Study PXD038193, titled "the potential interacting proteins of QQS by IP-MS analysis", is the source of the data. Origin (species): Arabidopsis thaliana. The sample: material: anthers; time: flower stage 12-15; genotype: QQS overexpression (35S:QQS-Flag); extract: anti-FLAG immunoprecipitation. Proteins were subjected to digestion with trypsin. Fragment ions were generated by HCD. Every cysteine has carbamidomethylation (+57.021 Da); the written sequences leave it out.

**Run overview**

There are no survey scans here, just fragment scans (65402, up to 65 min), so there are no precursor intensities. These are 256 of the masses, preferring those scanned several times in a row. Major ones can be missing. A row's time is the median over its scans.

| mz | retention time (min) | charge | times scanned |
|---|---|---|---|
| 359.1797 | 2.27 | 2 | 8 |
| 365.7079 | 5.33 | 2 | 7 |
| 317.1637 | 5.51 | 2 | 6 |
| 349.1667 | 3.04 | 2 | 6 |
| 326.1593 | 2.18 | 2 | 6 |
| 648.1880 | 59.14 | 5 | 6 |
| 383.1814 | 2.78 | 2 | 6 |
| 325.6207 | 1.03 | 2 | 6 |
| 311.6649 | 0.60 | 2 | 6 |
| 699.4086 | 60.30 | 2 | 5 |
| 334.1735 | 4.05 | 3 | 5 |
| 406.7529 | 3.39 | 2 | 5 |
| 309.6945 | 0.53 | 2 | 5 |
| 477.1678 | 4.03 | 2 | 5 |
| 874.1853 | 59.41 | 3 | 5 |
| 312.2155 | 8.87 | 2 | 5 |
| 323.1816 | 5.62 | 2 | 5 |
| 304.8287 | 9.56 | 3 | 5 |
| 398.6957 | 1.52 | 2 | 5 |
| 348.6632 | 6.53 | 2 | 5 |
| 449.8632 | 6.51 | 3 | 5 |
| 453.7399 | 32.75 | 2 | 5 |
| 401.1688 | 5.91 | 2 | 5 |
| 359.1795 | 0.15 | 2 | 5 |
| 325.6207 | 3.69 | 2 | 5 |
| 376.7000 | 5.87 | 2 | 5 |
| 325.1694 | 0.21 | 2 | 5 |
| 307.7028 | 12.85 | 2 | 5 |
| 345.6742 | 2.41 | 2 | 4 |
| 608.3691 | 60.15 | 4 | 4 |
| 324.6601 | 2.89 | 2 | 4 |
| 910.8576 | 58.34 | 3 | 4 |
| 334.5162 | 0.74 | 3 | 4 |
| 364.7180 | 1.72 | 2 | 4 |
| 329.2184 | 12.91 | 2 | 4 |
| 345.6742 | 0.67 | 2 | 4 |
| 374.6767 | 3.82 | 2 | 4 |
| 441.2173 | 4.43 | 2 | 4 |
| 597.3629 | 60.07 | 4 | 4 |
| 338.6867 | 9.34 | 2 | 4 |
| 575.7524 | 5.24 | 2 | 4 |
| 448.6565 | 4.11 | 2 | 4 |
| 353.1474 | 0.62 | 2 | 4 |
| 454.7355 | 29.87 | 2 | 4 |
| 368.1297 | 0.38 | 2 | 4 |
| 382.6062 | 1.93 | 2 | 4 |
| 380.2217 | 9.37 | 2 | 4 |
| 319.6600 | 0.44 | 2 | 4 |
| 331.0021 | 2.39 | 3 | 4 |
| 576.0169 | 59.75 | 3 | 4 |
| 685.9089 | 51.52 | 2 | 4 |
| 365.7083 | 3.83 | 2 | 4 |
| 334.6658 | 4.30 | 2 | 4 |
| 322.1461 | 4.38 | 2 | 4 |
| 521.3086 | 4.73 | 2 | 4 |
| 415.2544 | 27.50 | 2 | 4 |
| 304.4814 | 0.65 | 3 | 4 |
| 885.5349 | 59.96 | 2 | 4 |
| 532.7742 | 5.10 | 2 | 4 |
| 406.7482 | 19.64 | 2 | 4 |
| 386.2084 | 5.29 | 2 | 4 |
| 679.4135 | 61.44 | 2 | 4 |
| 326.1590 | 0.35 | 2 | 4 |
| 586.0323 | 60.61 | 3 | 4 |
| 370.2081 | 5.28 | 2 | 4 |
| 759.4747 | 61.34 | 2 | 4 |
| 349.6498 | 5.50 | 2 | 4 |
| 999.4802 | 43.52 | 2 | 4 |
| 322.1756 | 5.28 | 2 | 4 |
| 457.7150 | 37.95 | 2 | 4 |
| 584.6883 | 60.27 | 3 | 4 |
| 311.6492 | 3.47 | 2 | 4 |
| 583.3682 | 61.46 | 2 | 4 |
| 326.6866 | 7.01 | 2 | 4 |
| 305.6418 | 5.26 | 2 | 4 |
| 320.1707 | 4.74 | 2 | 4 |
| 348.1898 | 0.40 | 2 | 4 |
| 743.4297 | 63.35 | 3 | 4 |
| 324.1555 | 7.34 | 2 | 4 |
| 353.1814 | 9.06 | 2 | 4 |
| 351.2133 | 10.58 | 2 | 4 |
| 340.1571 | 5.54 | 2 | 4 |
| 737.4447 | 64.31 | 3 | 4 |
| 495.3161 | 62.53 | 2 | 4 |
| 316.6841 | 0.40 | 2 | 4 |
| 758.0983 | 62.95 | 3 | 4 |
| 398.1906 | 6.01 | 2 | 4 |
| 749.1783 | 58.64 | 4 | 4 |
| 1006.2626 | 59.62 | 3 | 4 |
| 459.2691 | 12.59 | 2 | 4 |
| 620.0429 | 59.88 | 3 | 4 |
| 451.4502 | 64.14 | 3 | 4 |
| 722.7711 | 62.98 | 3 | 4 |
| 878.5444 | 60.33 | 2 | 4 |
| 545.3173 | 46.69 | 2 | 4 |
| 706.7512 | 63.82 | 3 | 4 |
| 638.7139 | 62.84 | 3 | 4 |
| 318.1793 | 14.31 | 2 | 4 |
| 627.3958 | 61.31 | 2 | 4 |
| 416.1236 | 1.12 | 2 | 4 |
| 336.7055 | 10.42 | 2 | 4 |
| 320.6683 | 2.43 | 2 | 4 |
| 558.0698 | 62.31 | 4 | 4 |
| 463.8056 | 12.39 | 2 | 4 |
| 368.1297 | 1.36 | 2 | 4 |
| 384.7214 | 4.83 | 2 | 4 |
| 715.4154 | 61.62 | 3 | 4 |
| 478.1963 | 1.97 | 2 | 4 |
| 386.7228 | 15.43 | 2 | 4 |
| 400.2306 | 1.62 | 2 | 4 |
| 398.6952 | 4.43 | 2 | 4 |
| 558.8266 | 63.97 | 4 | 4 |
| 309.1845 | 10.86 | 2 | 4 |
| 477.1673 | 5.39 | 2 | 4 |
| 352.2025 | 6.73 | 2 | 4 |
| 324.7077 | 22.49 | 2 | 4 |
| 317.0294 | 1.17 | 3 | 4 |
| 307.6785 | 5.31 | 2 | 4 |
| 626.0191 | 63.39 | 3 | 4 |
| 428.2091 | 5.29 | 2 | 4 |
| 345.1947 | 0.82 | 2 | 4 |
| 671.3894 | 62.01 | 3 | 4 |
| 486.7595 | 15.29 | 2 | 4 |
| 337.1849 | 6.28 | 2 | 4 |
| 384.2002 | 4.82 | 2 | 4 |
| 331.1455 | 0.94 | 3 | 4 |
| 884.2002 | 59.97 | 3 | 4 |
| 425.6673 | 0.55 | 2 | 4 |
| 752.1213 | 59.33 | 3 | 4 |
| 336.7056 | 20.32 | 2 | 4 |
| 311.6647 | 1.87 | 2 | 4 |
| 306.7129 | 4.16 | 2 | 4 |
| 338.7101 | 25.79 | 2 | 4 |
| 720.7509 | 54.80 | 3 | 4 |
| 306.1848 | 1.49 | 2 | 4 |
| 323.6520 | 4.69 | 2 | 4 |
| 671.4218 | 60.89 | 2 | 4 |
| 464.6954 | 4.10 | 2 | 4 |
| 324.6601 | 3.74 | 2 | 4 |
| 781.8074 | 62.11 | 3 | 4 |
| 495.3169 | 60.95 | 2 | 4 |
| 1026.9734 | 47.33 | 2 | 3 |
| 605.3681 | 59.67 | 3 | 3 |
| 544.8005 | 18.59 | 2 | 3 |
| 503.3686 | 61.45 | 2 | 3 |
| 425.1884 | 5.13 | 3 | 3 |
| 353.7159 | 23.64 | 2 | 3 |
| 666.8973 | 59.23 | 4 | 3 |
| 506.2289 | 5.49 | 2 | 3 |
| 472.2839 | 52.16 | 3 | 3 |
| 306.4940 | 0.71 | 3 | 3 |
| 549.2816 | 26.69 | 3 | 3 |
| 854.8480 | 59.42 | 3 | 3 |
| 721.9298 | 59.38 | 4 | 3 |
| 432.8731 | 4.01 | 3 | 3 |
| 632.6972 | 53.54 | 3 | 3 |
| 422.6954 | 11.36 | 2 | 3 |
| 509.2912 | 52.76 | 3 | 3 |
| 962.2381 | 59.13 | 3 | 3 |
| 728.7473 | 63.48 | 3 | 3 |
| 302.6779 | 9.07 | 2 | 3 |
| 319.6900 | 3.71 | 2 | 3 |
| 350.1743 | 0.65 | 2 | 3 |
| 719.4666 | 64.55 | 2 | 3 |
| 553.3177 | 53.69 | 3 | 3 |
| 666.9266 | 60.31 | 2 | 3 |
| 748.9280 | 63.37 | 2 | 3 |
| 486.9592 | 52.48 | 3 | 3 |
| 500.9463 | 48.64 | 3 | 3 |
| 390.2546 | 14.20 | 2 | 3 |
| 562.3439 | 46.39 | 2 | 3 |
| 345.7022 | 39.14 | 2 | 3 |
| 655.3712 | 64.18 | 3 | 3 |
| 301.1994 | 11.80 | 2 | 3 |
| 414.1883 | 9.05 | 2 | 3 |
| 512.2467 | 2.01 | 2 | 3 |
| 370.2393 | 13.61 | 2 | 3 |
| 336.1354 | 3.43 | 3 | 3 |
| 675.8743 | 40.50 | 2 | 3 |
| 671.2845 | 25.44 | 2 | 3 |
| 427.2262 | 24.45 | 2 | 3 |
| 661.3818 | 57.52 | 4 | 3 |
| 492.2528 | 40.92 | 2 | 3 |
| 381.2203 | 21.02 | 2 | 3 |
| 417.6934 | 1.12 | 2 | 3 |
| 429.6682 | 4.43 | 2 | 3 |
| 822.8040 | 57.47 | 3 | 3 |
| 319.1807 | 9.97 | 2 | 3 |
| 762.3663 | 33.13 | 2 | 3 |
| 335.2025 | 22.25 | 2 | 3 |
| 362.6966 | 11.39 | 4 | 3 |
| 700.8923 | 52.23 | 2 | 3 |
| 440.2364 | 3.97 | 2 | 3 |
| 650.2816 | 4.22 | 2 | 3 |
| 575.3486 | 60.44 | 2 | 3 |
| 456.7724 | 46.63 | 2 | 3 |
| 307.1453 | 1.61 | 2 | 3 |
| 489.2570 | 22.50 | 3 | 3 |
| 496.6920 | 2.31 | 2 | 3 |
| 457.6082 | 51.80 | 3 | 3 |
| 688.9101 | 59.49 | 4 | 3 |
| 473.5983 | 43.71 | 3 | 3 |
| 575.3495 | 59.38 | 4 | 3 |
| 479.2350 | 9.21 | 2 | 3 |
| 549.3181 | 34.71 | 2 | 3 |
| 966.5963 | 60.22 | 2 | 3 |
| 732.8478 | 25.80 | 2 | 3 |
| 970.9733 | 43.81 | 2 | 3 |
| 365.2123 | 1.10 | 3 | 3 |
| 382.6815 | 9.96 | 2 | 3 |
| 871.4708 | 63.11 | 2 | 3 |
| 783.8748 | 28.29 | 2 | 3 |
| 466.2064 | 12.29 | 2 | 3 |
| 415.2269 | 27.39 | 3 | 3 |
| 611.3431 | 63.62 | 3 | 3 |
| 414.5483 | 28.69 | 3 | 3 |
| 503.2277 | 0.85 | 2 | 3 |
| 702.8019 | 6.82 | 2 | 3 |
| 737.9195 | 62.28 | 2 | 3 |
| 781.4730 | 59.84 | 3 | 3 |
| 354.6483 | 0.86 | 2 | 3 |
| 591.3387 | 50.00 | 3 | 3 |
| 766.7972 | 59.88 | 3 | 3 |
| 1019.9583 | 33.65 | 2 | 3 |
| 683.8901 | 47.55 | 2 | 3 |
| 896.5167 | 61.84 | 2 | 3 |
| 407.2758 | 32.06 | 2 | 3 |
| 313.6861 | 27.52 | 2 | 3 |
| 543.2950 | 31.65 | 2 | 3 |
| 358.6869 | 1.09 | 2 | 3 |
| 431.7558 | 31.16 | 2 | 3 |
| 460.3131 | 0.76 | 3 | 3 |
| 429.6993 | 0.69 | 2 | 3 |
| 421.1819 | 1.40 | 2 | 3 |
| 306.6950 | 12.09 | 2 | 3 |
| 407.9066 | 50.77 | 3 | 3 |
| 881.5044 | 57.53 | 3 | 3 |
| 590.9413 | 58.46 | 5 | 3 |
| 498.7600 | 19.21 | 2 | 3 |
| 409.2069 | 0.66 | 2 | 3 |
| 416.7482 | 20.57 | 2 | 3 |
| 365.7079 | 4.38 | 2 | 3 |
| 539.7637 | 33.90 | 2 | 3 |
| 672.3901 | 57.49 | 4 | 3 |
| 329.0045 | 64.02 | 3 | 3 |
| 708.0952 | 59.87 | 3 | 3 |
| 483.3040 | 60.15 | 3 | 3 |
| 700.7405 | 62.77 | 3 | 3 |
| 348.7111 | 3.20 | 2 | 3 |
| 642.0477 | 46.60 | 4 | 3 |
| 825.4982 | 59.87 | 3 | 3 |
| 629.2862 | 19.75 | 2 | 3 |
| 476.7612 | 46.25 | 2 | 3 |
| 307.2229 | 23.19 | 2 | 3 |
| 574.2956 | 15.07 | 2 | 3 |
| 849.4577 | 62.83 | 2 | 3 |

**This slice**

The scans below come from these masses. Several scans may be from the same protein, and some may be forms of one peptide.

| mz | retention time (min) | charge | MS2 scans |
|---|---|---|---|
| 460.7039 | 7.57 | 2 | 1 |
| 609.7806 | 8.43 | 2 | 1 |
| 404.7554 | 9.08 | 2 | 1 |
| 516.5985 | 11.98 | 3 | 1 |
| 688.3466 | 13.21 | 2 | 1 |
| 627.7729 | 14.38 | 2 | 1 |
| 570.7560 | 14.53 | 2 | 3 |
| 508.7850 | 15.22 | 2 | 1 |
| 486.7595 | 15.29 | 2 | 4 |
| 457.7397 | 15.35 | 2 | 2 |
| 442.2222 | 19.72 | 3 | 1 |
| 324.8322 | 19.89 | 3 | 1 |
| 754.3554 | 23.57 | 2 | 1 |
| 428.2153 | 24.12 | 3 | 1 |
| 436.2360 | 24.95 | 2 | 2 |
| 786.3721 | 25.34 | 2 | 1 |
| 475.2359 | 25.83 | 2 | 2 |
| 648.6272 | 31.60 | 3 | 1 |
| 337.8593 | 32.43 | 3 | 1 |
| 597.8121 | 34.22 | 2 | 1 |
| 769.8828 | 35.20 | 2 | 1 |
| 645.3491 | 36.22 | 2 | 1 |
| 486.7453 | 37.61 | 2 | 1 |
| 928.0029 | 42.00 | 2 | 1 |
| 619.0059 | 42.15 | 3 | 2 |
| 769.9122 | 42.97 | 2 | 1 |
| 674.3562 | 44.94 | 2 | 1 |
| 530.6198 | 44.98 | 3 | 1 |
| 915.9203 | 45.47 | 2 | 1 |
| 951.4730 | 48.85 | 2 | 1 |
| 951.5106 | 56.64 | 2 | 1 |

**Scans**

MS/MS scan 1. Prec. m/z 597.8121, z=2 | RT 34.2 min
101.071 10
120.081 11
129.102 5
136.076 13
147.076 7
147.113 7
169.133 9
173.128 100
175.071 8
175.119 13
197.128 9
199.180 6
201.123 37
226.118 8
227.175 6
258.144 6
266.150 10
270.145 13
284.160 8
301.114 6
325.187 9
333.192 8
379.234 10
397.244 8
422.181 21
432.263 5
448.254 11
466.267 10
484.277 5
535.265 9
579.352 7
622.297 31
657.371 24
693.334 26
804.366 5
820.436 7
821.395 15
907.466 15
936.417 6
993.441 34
Candidate sequences:
  SSISYPQVWK, very high, 99%
Protein: TPR3 (At1g04190, A0A178WLS7)
Peak annotations:
mz,ion
101.071,Imm-Q
129.102,y1-H2O
136.076,Imm-Y
147.076,a2
147.113,y1
175.071,b2
270.145,b3-H2O
333.192,y2
432.263,y3
657.371,y5
820.436,y6
907.466,y7

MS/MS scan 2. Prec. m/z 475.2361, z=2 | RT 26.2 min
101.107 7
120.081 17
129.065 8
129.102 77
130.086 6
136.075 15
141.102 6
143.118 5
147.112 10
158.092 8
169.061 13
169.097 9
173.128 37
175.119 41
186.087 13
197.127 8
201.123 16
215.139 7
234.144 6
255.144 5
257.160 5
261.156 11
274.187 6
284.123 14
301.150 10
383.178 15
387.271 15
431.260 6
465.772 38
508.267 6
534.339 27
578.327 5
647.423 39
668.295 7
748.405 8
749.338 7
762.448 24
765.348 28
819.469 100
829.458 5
Candidate sequences:
  SLVDWDSK, low, 50%
  anything else, low, 50%
Protein: Beta-D-glucopyranosyl abscisate beta-glucosidase (BGLU18, Q9SE50), if the peptide is right
Peak annotations:
mz,ion
101.107,Imm-K
129.102,y1-H2O
130.086,y1-NH3
147.112,y1
173.128,a2
201.123,b2
234.144,y2
749.338,y6

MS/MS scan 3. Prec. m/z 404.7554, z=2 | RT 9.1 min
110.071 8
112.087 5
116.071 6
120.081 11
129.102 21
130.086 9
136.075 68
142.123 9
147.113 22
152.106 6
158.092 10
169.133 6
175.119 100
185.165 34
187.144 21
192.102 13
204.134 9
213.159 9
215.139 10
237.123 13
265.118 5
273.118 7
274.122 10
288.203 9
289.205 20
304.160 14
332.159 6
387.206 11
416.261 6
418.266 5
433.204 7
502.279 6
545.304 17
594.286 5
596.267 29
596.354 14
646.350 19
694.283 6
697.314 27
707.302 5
Candidate sequences:
  LVLQAHK, moderate, 65%
  IVLQAHK, very low, 5%
  anything else, very low, 30%
Protein: At1g13730 (At1g13730, Q9LMX6), if the peptide is right
Peak annotations, taking the likeliest candidate:
mz,ion
110.071,Imm-H
129.102,y1-H2O
130.086,y1-NH3
147.113,y1
185.165,a2
213.159,b2
596.354,y5

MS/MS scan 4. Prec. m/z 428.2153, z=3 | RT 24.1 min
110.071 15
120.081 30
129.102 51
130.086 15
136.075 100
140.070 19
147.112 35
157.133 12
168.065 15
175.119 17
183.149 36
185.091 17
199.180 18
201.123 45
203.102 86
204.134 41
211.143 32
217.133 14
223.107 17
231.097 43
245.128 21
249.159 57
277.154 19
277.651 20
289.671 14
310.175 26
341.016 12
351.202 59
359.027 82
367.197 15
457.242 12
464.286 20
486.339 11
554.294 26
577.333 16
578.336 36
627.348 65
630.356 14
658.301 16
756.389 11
Candidate sequences:
  DLDKDAAPFYK, very high, 99%
Protein: Protein transport protein SEC23 B (SEC23B, Q8H0S3)
Peak annotations:
mz,ion
120.081,Imm-F
129.102,y1-H2O
130.086,y1-NH3
136.075,Imm-Y
147.112,y1
201.123,a2
277.651,y4++
310.175,y2
457.242,y3
554.294,y4
658.301,b6

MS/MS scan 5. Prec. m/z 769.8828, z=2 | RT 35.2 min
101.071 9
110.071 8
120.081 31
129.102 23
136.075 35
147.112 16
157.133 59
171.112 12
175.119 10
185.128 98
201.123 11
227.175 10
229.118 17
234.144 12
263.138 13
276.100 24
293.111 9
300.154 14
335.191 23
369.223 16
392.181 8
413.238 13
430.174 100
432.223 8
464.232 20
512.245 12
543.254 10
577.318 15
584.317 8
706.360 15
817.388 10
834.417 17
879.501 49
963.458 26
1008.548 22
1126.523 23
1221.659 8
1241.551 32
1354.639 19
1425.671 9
Candidate sequences:
  IALDYEQELETSK, very high, 99%
Protein: Actin-12 (ACT12, P53497)
Peak annotations:
mz,ion
101.071,Imm-Q
129.102,y1-H2O
136.075,Imm-Y
147.112,y1
157.133,a2
185.128,b2
201.123,int. LD-CO
229.118,int. LD
234.144,y2
293.111,int. YE
300.154,int. ALD
335.191,y3
392.181,int. LDY
413.238,b4
464.232,y4
577.318,y5
706.360,y6
817.388,y7-NH3
834.417,y7
963.458,y8
1126.523,y9
1241.551,y10
1354.639,y11
1425.671,y12

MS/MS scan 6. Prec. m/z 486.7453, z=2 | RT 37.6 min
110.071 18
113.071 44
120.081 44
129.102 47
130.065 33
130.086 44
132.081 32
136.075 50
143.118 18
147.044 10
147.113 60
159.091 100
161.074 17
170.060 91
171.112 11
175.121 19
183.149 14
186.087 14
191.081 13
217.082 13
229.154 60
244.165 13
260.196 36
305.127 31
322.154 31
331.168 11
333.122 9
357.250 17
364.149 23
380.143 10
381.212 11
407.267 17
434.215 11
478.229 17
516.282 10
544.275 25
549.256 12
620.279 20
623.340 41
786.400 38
Candidate sequences:
  WYSEFLK, very high, 99%
Protein: Beta-D-glucopyranosyl abscisate beta-glucosidase (BGLU18, Q9SE50)
Peak annotations:
mz,ion
120.081,Imm-F
129.102,y1-H2O
130.086,y1-NH3
136.075,Imm-Y
147.113,y1
159.091,Imm-W
217.082,int. SE
260.196,y2
322.154,a2
364.149,int. SEF
380.143,int. YSE
407.267,y3
478.229,precursor-NH3++
623.340,y5
786.400,y6

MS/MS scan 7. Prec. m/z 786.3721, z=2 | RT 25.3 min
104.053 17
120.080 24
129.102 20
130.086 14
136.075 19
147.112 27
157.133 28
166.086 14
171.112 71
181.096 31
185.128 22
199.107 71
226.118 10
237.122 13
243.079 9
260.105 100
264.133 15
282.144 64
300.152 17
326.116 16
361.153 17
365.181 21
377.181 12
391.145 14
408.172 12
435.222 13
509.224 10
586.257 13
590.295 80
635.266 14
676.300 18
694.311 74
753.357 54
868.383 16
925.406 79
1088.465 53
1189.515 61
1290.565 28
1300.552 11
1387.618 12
Candidate sequences:
  LAPTTYGDYPQSMK, very high, 99%
Protein: Beta-D-glucopyranosyl abscisate beta-glucosidase (BGLU18, Q9SE50)
Peak annotations:
mz,ion
104.053,Imm-M
129.102,y1-H2O
130.086,y1-NH3
136.075,Imm-Y
147.112,y1
157.133,a2
171.112,int. PT-CO
181.096,int. PT-H2O
185.128,b2
199.107,int. PT
226.118,int. PQ
282.144,int. PTT-H2O
300.152,int. PTT
365.181,y3
586.257,y10-H2O++
590.295,y5
635.266,int. PTTYGD
694.311,y12++
753.357,y6
868.383,y7
925.406,y8
1088.465,y9
1189.515,y10
1290.565,y11
1387.618,y12

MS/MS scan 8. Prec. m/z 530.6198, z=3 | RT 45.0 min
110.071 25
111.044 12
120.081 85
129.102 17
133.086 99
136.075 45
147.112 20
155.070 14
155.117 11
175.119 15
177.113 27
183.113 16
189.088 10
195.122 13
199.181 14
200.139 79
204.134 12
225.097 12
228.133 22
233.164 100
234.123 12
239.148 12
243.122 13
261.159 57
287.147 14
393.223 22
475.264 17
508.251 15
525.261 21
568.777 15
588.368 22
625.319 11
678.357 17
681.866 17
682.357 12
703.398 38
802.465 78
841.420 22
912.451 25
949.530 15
Candidate sequences:
  NLLLSHAYAVDAFR, very high, 99%
Protein: Beta-D-glucopyranosyl abscisate beta-glucosidase (BGLU18, Q9SE50)
Peak annotations:
mz,ion
110.071,Imm-H
120.081,Imm-F
136.075,Imm-Y
175.119,y1
200.139,a2
228.133,b2
393.223,y3
508.251,y4
525.261,y9++
568.777,y10++
625.319,y11++
678.357,y6
681.866,y12++
841.420,y7
912.451,y8

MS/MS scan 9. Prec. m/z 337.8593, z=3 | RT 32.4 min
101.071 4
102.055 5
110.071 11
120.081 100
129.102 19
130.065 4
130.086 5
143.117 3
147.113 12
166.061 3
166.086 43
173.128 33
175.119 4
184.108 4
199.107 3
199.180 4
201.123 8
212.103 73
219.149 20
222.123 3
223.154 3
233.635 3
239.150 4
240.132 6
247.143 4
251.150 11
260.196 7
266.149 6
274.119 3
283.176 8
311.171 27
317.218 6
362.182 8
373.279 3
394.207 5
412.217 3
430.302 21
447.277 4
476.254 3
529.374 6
Candidate sequences:
  KQPEIHLF, very low, 35%
  HLCLDLLK, very low, 20%
  anything else, low, 45%
Protein: Pre-mRNA-processing factor 39-1 (PRP39-1, Q93ZR3), if the peptide is right
Peak annotations, taking the likeliest candidate:
mz,ion
101.071,Imm-Q
102.055,Imm-E
110.071,Imm-H
120.081,b2-H2O++
166.086,y1
239.150,b2-H2O
240.132,b2-NH3

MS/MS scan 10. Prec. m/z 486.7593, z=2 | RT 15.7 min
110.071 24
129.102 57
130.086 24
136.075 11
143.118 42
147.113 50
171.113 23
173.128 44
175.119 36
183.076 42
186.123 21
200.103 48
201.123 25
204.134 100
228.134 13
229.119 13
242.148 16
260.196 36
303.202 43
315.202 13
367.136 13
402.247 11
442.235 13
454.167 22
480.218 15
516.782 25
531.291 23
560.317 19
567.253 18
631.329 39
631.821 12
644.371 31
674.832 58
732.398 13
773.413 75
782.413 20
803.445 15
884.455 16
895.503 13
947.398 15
Candidate sequences:
  AQELENLR, very high, 99%
Protein: TPR3 (At1g04190, A0A178WLS7)
Peak annotations:
mz,ion
175.119,y1
183.076,b2-NH3
200.103,b2
402.247,y3
531.291,y4
644.371,y5
773.413,y6
884.455,y7-NH3

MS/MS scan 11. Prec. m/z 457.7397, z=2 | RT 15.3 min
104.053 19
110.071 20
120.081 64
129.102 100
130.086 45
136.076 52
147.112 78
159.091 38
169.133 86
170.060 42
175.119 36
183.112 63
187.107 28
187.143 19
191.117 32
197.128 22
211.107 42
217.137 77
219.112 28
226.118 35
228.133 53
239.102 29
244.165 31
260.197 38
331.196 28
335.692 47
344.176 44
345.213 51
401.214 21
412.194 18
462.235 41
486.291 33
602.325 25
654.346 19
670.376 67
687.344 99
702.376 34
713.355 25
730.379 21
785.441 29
Candidate sequences:
  LNPQWEK, moderate, 65%
  anything else, very low, 35%
Protein: TPR3 (At1g04190, A0A178WLS7), if the peptide is right
Peak annotations:
mz,ion
129.102,y1-H2O
130.086,y1-NH3
147.112,y1
159.091,Imm-W
211.107,b2-NH3
228.133,b2
344.176,y5++
412.194,int. PQW
462.235,y3
687.344,y5

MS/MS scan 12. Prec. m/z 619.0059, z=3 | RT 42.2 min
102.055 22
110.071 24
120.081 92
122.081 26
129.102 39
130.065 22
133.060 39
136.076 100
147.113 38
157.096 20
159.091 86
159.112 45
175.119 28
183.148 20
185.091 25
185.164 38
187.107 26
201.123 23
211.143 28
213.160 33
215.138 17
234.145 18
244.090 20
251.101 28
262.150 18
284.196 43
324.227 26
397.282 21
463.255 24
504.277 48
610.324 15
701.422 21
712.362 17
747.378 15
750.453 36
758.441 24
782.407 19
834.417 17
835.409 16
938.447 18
Candidate sequences:
  IVALIGGPCSEGPGTIVSK, high, 90%
Protein: Protein transport protein SEC23 B (SEC23B, Q8H0S3)
Peak annotations:
mz,ion
102.055,Imm-E
129.102,y1-H2O
147.113,y1
185.164,a2
213.160,b2
215.138,y4-NH3++
234.145,y2
284.196,b3
397.282,b4
701.422,y7
758.441,y8

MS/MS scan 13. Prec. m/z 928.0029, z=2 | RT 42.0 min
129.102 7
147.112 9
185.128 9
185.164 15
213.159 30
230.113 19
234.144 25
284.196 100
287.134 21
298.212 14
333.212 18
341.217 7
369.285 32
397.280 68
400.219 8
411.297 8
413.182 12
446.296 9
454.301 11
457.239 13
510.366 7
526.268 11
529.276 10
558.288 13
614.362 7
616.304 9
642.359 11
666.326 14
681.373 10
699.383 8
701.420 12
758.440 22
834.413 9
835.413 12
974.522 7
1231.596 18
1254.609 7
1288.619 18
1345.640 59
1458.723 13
The same neutral mass as scan 12, at another charge and at about the same time. Shared peaks include scan 12's b2, b3, b4, y1, y2, y7 and y8.
Candidate sequences:
  IVALIGGPCSEGPGTIVSK, very high, 99%
Protein: Protein transport protein SEC23 B (SEC23B, Q8H0S3)
Peak annotations:
mz,ion
129.102,y1-H2O
147.112,y1
185.128,int. AL
185.164,a2
213.159,b2
234.144,y2
284.196,b3
298.212,int. ALI
333.212,y3
341.217,int. LIGG
369.285,a4
397.280,b4
446.296,y4
510.366,b5
616.304,y12++
701.420,y7
758.440,y8
974.522,y10
1231.596,y12
1288.619,y13
1345.640,y14
1458.723,y15

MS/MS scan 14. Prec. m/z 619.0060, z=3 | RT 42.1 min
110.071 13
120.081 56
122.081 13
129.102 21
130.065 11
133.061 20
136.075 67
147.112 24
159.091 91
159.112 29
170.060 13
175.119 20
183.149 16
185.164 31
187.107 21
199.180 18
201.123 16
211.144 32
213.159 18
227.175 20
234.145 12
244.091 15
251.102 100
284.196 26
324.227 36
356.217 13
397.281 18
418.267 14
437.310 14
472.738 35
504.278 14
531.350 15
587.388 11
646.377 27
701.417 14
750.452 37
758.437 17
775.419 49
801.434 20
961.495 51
Same precursor as scan 12 and at about the same time. Shared peaks include scan 12's b2, b3, b4, y1, y2, y7 and y8.
Candidate sequences:
  IVALIGGPCSEGPGTIVSK, high, 90%
Protein: Protein transport protein SEC23 B (SEC23B, Q8H0S3)
Peak annotations:
mz,ion
129.102,y1-H2O
147.112,y1
185.164,a2
213.159,b2
234.145,y2
284.196,b3
397.281,b4
701.417,y7
758.437,y8

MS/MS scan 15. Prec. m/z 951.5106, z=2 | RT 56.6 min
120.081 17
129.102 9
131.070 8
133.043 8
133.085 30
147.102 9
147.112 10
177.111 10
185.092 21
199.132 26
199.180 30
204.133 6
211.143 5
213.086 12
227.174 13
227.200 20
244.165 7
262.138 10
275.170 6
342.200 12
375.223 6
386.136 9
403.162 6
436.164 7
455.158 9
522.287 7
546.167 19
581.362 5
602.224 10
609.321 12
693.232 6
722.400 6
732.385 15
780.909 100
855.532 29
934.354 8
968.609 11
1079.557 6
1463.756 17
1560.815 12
Candidate sequences:
  LIDPPSSLDELLSFLDK, very high, 99%
Protein: Sister chromatid cohesion protein PDS5 homolog C (PDS5C, Q8GUP3)
Peak annotations:
mz,ion
120.081,Imm-F
129.102,y1-H2O
147.112,y1
185.092,int. PS
199.180,a2
213.086,int. DP
227.174,b2
262.138,y2
342.200,b3
375.223,y3
522.287,y4
609.321,y5
722.400,y6
732.385,y13++
780.909,y14++
1079.557,y9
1463.756,y13
1560.815,y14

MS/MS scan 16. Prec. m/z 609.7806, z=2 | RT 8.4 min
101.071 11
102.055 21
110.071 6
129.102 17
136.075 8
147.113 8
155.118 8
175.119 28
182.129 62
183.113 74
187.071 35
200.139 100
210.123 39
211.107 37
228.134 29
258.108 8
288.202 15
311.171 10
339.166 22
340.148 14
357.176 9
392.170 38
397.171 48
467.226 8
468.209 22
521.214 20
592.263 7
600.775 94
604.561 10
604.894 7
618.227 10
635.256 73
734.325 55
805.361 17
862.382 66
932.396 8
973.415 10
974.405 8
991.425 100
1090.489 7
Candidate sequences:
  QVEGAVNEGCR, very high, 99%
Protein: Beta-D-glucopyranosyl abscisate beta-glucosidase (BGLU18, Q9SE50) (or a close relative)
Peak annotations:
mz,ion
101.071,a1
102.055,Imm-E
175.119,y1
187.071,int. EG
200.139,a2
210.123,b2-H2O
211.107,b2-NH3
228.134,b2
258.108,int. EGA
339.166,b3-H2O
340.148,b3-NH3
357.176,b3
392.170,y3
397.171,b4-NH3
467.226,b5-H2O
468.209,b5-NH3
521.214,y4
600.775,precursor-H2O++
618.227,y5-NH3
635.256,y5
734.325,y6
805.361,y7
862.382,y8
973.415,y9-H2O
974.405,y9-NH3
991.425,y9
1090.489,y10

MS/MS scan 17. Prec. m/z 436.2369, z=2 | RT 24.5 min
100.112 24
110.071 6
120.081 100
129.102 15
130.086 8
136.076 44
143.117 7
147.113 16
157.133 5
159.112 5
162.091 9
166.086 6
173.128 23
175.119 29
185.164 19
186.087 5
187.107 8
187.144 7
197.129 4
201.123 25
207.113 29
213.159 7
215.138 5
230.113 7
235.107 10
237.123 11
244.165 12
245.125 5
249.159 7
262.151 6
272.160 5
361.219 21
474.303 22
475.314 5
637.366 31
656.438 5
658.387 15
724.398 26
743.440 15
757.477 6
Candidate sequences:
  FSYLVSR, very high, 99%
Protein: Pre-mRNA-processing factor 39-1 (PRP39-1, Q93ZR3)
Peak annotations:
mz,ion
120.081,Imm-F
136.076,Imm-Y
159.112,int. VS-CO
175.119,y1
185.164,int. LV-CO
187.107,int. VS
207.113,a2
213.159,int. LV
235.107,b2
245.125,y2-NH3
262.151,y2
361.219,y3
474.303,y4
637.366,y5
724.398,y6

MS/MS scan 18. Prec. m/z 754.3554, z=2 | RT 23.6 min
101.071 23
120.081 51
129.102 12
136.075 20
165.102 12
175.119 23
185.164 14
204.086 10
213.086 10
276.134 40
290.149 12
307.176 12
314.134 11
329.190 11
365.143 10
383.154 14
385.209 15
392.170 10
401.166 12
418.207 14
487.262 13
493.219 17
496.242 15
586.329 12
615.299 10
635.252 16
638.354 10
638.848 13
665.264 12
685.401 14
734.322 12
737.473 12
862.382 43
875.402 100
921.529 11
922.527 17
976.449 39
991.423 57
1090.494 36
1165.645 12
Relative to scan 16, this peptide measures about 289.15 Da heavier. Recurring here: that scan's y1, y3, y5, y6, y8, y9 and y10.
Candidate sequences:
  AAFQVEGAVNEGCR, very high, 99%
Protein: Beta-D-glucopyranosyl abscisate beta-glucosidase (BGLU18, Q9SE50) (or a close relative)
Peak annotations:
mz,ion
101.071,Imm-Q
120.081,Imm-F
175.119,y1
290.149,b3
392.170,y3
418.207,b4
635.252,y5
734.322,y6
862.382,y8
991.423,y9
1090.494,y10

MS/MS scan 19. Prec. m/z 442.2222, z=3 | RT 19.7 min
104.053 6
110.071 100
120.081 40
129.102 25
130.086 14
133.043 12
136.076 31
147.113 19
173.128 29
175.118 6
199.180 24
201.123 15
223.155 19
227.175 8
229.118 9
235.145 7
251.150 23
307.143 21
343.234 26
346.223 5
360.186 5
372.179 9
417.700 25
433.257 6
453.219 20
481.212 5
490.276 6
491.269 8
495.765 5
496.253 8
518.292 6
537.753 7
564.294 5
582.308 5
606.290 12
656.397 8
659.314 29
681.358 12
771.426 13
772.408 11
Candidate sequences:
  HLLSMHDAICK, very high, 99%
Protein: Beta-D-glucopyranosyl abscisate beta-glucosidase (BGLU18, Q9SE50)
Peak annotations:
mz,ion
104.053,Imm-M
110.071,Imm-H
129.102,y1-H2O
130.086,y1-NH3
133.043,Imm-C(cam)
147.113,y1
173.128,int. LS-CO
199.180,int. LL-CO
201.123,int. LS
223.155,a2
227.175,int. LL
251.150,b2
307.143,y2
346.223,b3-H2O
360.186,b6++
372.179,y6++
417.700,b7++
433.257,b4-H2O
453.219,b8++
481.212,y8++
491.269,y4
537.753,y9++
564.294,b5-H2O
582.308,b5
606.290,y5

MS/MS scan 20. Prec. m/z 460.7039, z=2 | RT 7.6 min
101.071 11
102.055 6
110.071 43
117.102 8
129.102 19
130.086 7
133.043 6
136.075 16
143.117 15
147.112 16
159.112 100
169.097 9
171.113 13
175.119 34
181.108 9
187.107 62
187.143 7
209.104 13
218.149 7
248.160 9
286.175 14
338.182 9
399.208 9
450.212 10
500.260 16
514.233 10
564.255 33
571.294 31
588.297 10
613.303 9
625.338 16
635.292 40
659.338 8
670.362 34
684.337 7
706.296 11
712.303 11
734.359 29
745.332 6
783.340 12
Candidate sequences:
  HANMEYR, moderate, 70%
  anything else, very low, 30%
Protein: Pre-mRNA-processing factor 39-1 (PRP39-1, Q93ZR3), if the peptide is right
Peak annotations:
mz,ion
102.055,Imm-E
110.071,Imm-H
136.075,Imm-Y
175.119,y1
181.108,a2
209.104,b2
338.182,y2
712.303,y5
783.340,y6

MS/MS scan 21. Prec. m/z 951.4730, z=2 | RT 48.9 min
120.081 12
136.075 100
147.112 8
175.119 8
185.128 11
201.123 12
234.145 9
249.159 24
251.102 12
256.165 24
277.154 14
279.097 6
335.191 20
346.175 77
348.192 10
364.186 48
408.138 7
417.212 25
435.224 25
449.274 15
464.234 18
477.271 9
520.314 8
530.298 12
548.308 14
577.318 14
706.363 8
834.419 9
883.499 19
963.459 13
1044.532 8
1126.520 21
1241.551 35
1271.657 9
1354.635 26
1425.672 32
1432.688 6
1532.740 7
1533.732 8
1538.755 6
Relative to scan 5, this peptide measures about 363.18 Da heavier. Shared peaks include that scan's y5, y6, y7, y8, y9, y10, y11 and y12. Shifted by that mass: that scan's b2 to 548.308 (b5 here).
Candidate sequences:
  LSYIALDYEQELETSK, very high, 99%
Protein: Actin-12 (ACT12, P53497)
Peak annotations:
mz,ion
136.075,Imm-Y
147.112,y1
185.128,int. IA
201.123,b2
234.145,y2
249.159,int. YI-CO
251.102,int. SY
277.154,int. YI
279.097,int. DY
335.191,y3
346.175,b3-H2O
348.192,int. YIA
364.186,b3
408.138,int. DYE
435.224,int. SYIA
449.274,a4
464.234,y4
477.271,b4
520.314,a5
530.298,b5-H2O
548.308,b5
577.318,y5
706.363,y6
834.419,y7
963.459,y8
1126.520,y9
1241.551,y10
1354.635,y11
1425.672,y12
1538.755,y13

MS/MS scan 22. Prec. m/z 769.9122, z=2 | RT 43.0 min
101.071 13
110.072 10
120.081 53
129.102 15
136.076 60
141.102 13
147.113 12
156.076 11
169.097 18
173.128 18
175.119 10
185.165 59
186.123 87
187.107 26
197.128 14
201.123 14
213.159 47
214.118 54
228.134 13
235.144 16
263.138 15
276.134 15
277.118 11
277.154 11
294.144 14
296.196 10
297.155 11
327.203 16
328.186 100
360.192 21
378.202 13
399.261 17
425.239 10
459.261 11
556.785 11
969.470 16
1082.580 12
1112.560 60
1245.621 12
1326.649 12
Candidate sequences:
  LVDVPAQYIETYK, high, 90%
Protein: Probable manganese-transporting ATPase PDR2 (PDR2, Q9LT02)
Peak annotations:
mz,ion
101.071,Imm-Q
129.102,y1-H2O
136.076,Imm-Y
147.113,y1
185.165,a2
213.159,b2
297.155,int. PAQ
328.186,b3
556.785,y9++
1112.560,y9
1326.649,y11

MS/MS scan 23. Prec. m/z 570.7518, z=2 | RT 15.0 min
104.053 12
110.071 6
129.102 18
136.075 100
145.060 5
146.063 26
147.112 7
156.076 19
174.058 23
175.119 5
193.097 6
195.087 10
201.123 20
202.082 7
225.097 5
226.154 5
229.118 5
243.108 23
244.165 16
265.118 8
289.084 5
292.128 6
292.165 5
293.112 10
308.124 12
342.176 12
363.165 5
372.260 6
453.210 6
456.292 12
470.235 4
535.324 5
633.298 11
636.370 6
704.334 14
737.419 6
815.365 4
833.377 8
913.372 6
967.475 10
Candidate sequences:
  SGYEAYQVSH, very high, 99%
Protein: Beta-D-glucopyranosyl abscisate beta-glucosidase (BGLU18, Q9SE50)
Peak annotations:
mz,ion
110.071,Imm-H
136.075,Imm-Y
145.060,b2
156.076,y1
225.097,y2-H2O
243.108,y2
265.118,int. YE-CO
292.128,int. YQ
293.112,int. YE
308.124,b3
342.176,y3
363.165,int. AYQ
453.210,y4-NH3
470.235,y4
633.298,y5
704.334,y6
815.365,y7-H2O
833.377,y7

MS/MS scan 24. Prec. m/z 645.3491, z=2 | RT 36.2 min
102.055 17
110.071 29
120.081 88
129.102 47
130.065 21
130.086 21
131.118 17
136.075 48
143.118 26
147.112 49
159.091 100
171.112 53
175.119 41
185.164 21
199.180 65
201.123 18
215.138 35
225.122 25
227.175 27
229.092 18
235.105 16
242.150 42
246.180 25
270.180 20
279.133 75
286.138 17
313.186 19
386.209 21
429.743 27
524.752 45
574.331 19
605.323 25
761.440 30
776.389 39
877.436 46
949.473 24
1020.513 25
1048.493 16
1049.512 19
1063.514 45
Candidate sequences:
  VAVAACISEITR, high, 90%
Protein: Sister chromatid cohesion protein PDS5 homolog C (PDS5C, Q8GUP3)
Peak annotations:
mz,ion
102.055,Imm-E
143.118,a2
171.112,b2
175.119,y1
270.180,b3
605.323,y5
949.473,y8
1020.513,y9
Another precursor seems to contribute: LLWTSDSQALR, 2+, precursor 645.35. Ions: b2 227.175, y5 574.331, y7 776.389, y8 877.436, y9 1063.514

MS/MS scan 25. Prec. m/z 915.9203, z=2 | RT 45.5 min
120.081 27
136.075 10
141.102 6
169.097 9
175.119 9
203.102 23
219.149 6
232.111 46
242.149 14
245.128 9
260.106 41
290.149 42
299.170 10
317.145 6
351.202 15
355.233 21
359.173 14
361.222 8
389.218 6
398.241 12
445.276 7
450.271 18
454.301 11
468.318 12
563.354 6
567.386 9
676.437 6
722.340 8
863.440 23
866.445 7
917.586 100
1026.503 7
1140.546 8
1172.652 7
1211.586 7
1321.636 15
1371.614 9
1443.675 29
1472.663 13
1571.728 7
Candidate sequences:
  CVVTCANYPEYWIR, very high, 99%
Protein: Pre-mRNA-processing factor 39-1 (PRP39-1, Q93ZR3)
Peak annotations:
mz,ion
136.075,Imm-Y
175.119,y1
232.111,a2
260.106,b2
359.173,b3
863.440,y6
1026.503,y7
1140.546,y8
1211.586,y9
1371.614,y10
1472.663,y11
1571.728,y12

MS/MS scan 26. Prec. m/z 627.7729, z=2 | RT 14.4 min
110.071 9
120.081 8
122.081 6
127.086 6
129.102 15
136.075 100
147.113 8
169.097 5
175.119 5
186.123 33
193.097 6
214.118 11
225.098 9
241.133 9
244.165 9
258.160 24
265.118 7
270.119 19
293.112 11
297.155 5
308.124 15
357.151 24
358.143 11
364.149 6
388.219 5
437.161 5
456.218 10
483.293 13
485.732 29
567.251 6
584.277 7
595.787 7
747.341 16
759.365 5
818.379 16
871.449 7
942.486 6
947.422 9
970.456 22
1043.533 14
Compared with scan 23, this peptide measures about 114.04 Da heavier. Shared peaks include scan 23's b3. Moved by the same mass: that scan's y1 to 270.119 (y2 here), y2 to 357.151 (y3 here), y3 to 456.218 (y4 here), y4 to 584.277 (y5 here), y5 to 747.341 (y6 here).
Candidate sequences:
  SGYEAYQVSHN, very high, 99%
Protein: Beta-D-glucopyranosyl abscisate beta-glucosidase (BGLU18, Q9SE50)
Peak annotations:
mz,ion
110.071,Imm-H
136.075,Imm-Y
225.098,int. SH
265.118,int. YE-CO
270.119,y2
293.112,int. YE
308.124,b3
357.151,y3
364.149,int. YEA
437.161,b4
456.218,y4
567.251,y5-NH3
584.277,y5
747.341,y6
818.379,y7
947.422,y8

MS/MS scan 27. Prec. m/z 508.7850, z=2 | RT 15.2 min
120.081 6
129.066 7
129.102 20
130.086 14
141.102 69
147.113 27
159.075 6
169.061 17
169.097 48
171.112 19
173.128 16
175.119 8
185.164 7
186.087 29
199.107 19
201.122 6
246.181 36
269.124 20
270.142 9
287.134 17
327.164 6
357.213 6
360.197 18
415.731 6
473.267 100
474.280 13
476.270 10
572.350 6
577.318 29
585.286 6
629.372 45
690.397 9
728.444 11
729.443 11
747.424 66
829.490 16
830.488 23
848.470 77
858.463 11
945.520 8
Candidate sequences: no peptide assigned

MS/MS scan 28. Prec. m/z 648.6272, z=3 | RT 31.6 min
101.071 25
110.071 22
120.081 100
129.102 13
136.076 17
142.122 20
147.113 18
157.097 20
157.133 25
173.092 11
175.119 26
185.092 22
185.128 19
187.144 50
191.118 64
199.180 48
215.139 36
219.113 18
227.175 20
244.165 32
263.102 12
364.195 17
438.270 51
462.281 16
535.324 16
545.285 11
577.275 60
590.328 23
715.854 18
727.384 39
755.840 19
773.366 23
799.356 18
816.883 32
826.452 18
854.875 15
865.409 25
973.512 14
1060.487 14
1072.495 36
Candidate sequences:
  AFQSPDTHSNCFTYLR, high, 90%
Protein: TPR3 (At1g04190, A0A178WLS7)
Peak annotations:
mz,ion
101.071,Imm-Q
110.071,Imm-H
120.081,Imm-F
136.076,Imm-Y
175.119,y1
191.118,a2
219.113,b2
755.840,y12++
799.356,y13++
854.875,y14-NH3++
1060.487,y8

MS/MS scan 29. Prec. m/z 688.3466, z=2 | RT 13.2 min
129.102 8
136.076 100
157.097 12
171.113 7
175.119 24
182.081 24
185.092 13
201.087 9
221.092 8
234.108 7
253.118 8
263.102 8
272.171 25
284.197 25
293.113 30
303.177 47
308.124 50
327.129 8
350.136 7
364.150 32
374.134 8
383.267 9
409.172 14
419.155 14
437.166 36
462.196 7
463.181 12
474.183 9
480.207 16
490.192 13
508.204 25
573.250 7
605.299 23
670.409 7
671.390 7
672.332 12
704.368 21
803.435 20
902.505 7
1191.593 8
Candidate sequences:
  SPSSDVVVGQSTGR, high, 90%
Protein: hypothetical protein (AT9943_LOCUS11738, A0A7G2EPM8)
Peak annotations:
mz,ion
157.097,a2
175.119,y1
185.092,b2
474.183,b5
573.250,b6
605.299,y6
704.368,y7
803.435,y8
902.505,y9
1191.593,y12

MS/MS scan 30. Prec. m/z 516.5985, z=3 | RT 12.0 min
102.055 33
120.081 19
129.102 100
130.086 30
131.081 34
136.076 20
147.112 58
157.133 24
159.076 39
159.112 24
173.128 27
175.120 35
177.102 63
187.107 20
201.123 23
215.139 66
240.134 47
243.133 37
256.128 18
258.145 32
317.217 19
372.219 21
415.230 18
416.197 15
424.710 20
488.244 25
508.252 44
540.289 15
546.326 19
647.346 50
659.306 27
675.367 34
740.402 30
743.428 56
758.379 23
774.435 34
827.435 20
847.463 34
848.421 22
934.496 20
Candidate sequences:
  LESASSTEPEELKK, high, 90%
Protein: Pre-mRNA-processing factor 39-1 (PRP39-1, Q93ZR3)
Peak annotations:
mz,ion
102.055,Imm-E
129.102,y1-H2O
130.086,y1-NH3
147.112,y1
215.139,a2
243.133,b2
372.219,y6++
743.428,y6

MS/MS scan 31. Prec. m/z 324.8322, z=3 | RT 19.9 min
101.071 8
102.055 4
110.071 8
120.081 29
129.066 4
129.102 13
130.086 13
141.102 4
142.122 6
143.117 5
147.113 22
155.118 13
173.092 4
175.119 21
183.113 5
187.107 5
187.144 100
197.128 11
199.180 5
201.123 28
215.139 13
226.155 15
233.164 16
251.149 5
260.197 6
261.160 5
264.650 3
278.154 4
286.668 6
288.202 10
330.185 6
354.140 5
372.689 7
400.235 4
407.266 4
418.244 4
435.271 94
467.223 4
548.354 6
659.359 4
Candidate sequences:
  DLTDHLMK, very high, 98%
Protein: Actin-12 (ACT12, P53497) (or a close relative)
Peak annotations:
mz,ion
110.071,Imm-H
129.102,y1-H2O
130.086,y1-NH3
147.113,y1
201.123,a2
264.650,y4++
278.154,y2
372.689,y6++

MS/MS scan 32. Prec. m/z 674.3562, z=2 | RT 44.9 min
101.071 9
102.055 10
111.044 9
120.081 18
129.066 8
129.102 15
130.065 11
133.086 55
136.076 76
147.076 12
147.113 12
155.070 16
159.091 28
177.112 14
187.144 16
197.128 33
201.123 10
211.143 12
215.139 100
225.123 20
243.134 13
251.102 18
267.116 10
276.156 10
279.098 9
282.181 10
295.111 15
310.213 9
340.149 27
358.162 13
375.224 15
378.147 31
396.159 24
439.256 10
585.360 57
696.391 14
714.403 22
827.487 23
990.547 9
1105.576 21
Candidate sequences:
  EIDYLEPLVEK, very high, 99%
Protein: Pre-mRNA-processing factor 39-1 (PRP39-1, Q93ZR3)
Peak annotations:
mz,ion
102.055,a1
129.102,y1-H2O
136.076,Imm-Y
147.113,y1
211.143,int. PL
215.139,a2
225.123,b2-H2O
243.134,b2
251.102,int. DY-CO
276.156,y2
279.098,int. DY
310.213,int. PLV
340.149,b3-H2O
358.162,b3
375.224,y3
439.256,int. EPLV
585.360,y5
696.391,y6-H2O
714.403,y6
827.487,y7
990.547,y8
1105.576,y9

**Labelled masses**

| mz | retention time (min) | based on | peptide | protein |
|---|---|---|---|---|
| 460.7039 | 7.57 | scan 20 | HANMEYR (uncertain) | PRP39-1, if the peptide is right |
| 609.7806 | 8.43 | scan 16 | QVEGAVNEGCR | BGLU18 (or a close relative) |
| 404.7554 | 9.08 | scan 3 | LVLQAHK (uncertain) | At1g13730 (Q9LMX6), if the peptide is right |
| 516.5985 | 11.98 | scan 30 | LESASSTEPEELKK | PRP39-1 |
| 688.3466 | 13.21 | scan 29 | SPSSDVVVGQSTGR | hypothetical protein (A0A7G2EPM8) |
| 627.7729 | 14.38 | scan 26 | SGYEAYQVSHN | BGLU18 |
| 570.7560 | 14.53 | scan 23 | SGYEAYQVSH | BGLU18 |
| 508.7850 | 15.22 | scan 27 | unknown | - |
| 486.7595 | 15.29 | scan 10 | AQELENLR | TPR3 (A0A178WLS7) |
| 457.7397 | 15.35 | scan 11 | LNPQWEK (uncertain) | TPR3 (A0A178WLS7), if the peptide is right |
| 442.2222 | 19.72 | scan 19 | HLLSMHDAICK | BGLU18 |
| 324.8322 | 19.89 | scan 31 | DLTDHLMK | ACT12 (or a close relative) |
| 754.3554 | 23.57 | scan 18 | AAFQVEGAVNEGCR | BGLU18 (or a close relative) |
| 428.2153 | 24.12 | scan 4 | DLDKDAAPFYK | SEC23B |
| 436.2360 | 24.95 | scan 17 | FSYLVSR | PRP39-1 |
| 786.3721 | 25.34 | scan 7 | LAPTTYGDYPQSMK | BGLU18 |
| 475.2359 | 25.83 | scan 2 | SLVDWDSK (only a guess) | BGLU18, if the peptide is right |
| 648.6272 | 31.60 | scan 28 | AFQSPDTHSNCFTYLR | TPR3 (A0A178WLS7) |
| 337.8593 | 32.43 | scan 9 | KQPEIHLF (only a guess) | PRP39-1, if the peptide is right |
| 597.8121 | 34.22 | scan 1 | SSISYPQVWK | TPR3 (A0A178WLS7) |
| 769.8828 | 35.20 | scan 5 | IALDYEQELETSK | ACT12 |
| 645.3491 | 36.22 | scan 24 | VAVAACISEITR | PDS5C |
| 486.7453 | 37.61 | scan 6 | WYSEFLK | BGLU18 |
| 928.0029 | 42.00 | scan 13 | IVALIGGPCSEGPGTIVSK | SEC23B |
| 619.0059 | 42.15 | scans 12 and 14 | IVALIGGPCSEGPGTIVSK | SEC23B |
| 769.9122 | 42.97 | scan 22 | LVDVPAQYIETYK | PDR2 |
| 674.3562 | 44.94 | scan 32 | EIDYLEPLVEK | PRP39-1 |
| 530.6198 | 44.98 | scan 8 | NLLLSHAYAVDAFR | BGLU18 |
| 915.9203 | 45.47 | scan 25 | CVVTCANYPEYWIR | PRP39-1 |
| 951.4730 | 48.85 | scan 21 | LSYIALDYEQELETSK | ACT12 |
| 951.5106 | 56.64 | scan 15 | LIDPPSSLDELLSFLDK | PDS5C |

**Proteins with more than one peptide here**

- Scans 1, 10 and 28: 3 peptides of TPR3 (At1g04190, A0A178WLS7). These scans cover residues 136-143, 220-235 and 253-262 of its 328 residues. Scan 11 may belong here too.
- Scans 4, 12, 13 and 14: 2 peptides of Protein transport protein SEC23 B (SEC23B, Q8H0S3). These scans cover residues 306-324 and 335-345 of its 783 residues.
- Scans 5, 21 and 31: 3 peptides of Actin-12 (ACT12, P53497). These scans cover residues 186-193 and 218-233 of its 377 residues. 1 of the peptides could also come from a close relative.
- Scans 6, 7, 8, 16, 18, 19, 23 and 26: 8 peptides of Beta-D-glucopyranosyl abscisate beta-glucosidase (BGLU18, Q9SE50). These scans cover residues 55-68, 242-265, 308-321, 452-462 and 510-516 of its 528 residues. 2 of the peptides could also come from a close relative. Scan 2 may belong here too.
- Scans 15 and 24: 2 peptides of Sister chromatid cohesion protein PDS5 homolog C (PDS5C, Q8GUP3). These scans cover residues 19-35 and 77-88 of its 873 residues.
- Scans 17, 25, 30 and 32: 4 peptides of Pre-mRNA-processing factor 39-1 (PRP39-1, Q93ZR3). These scans cover residues 307-320, 387-400, 514-520 and 558-568 of its 768 residues. Scans 9 and 20 may belong here too.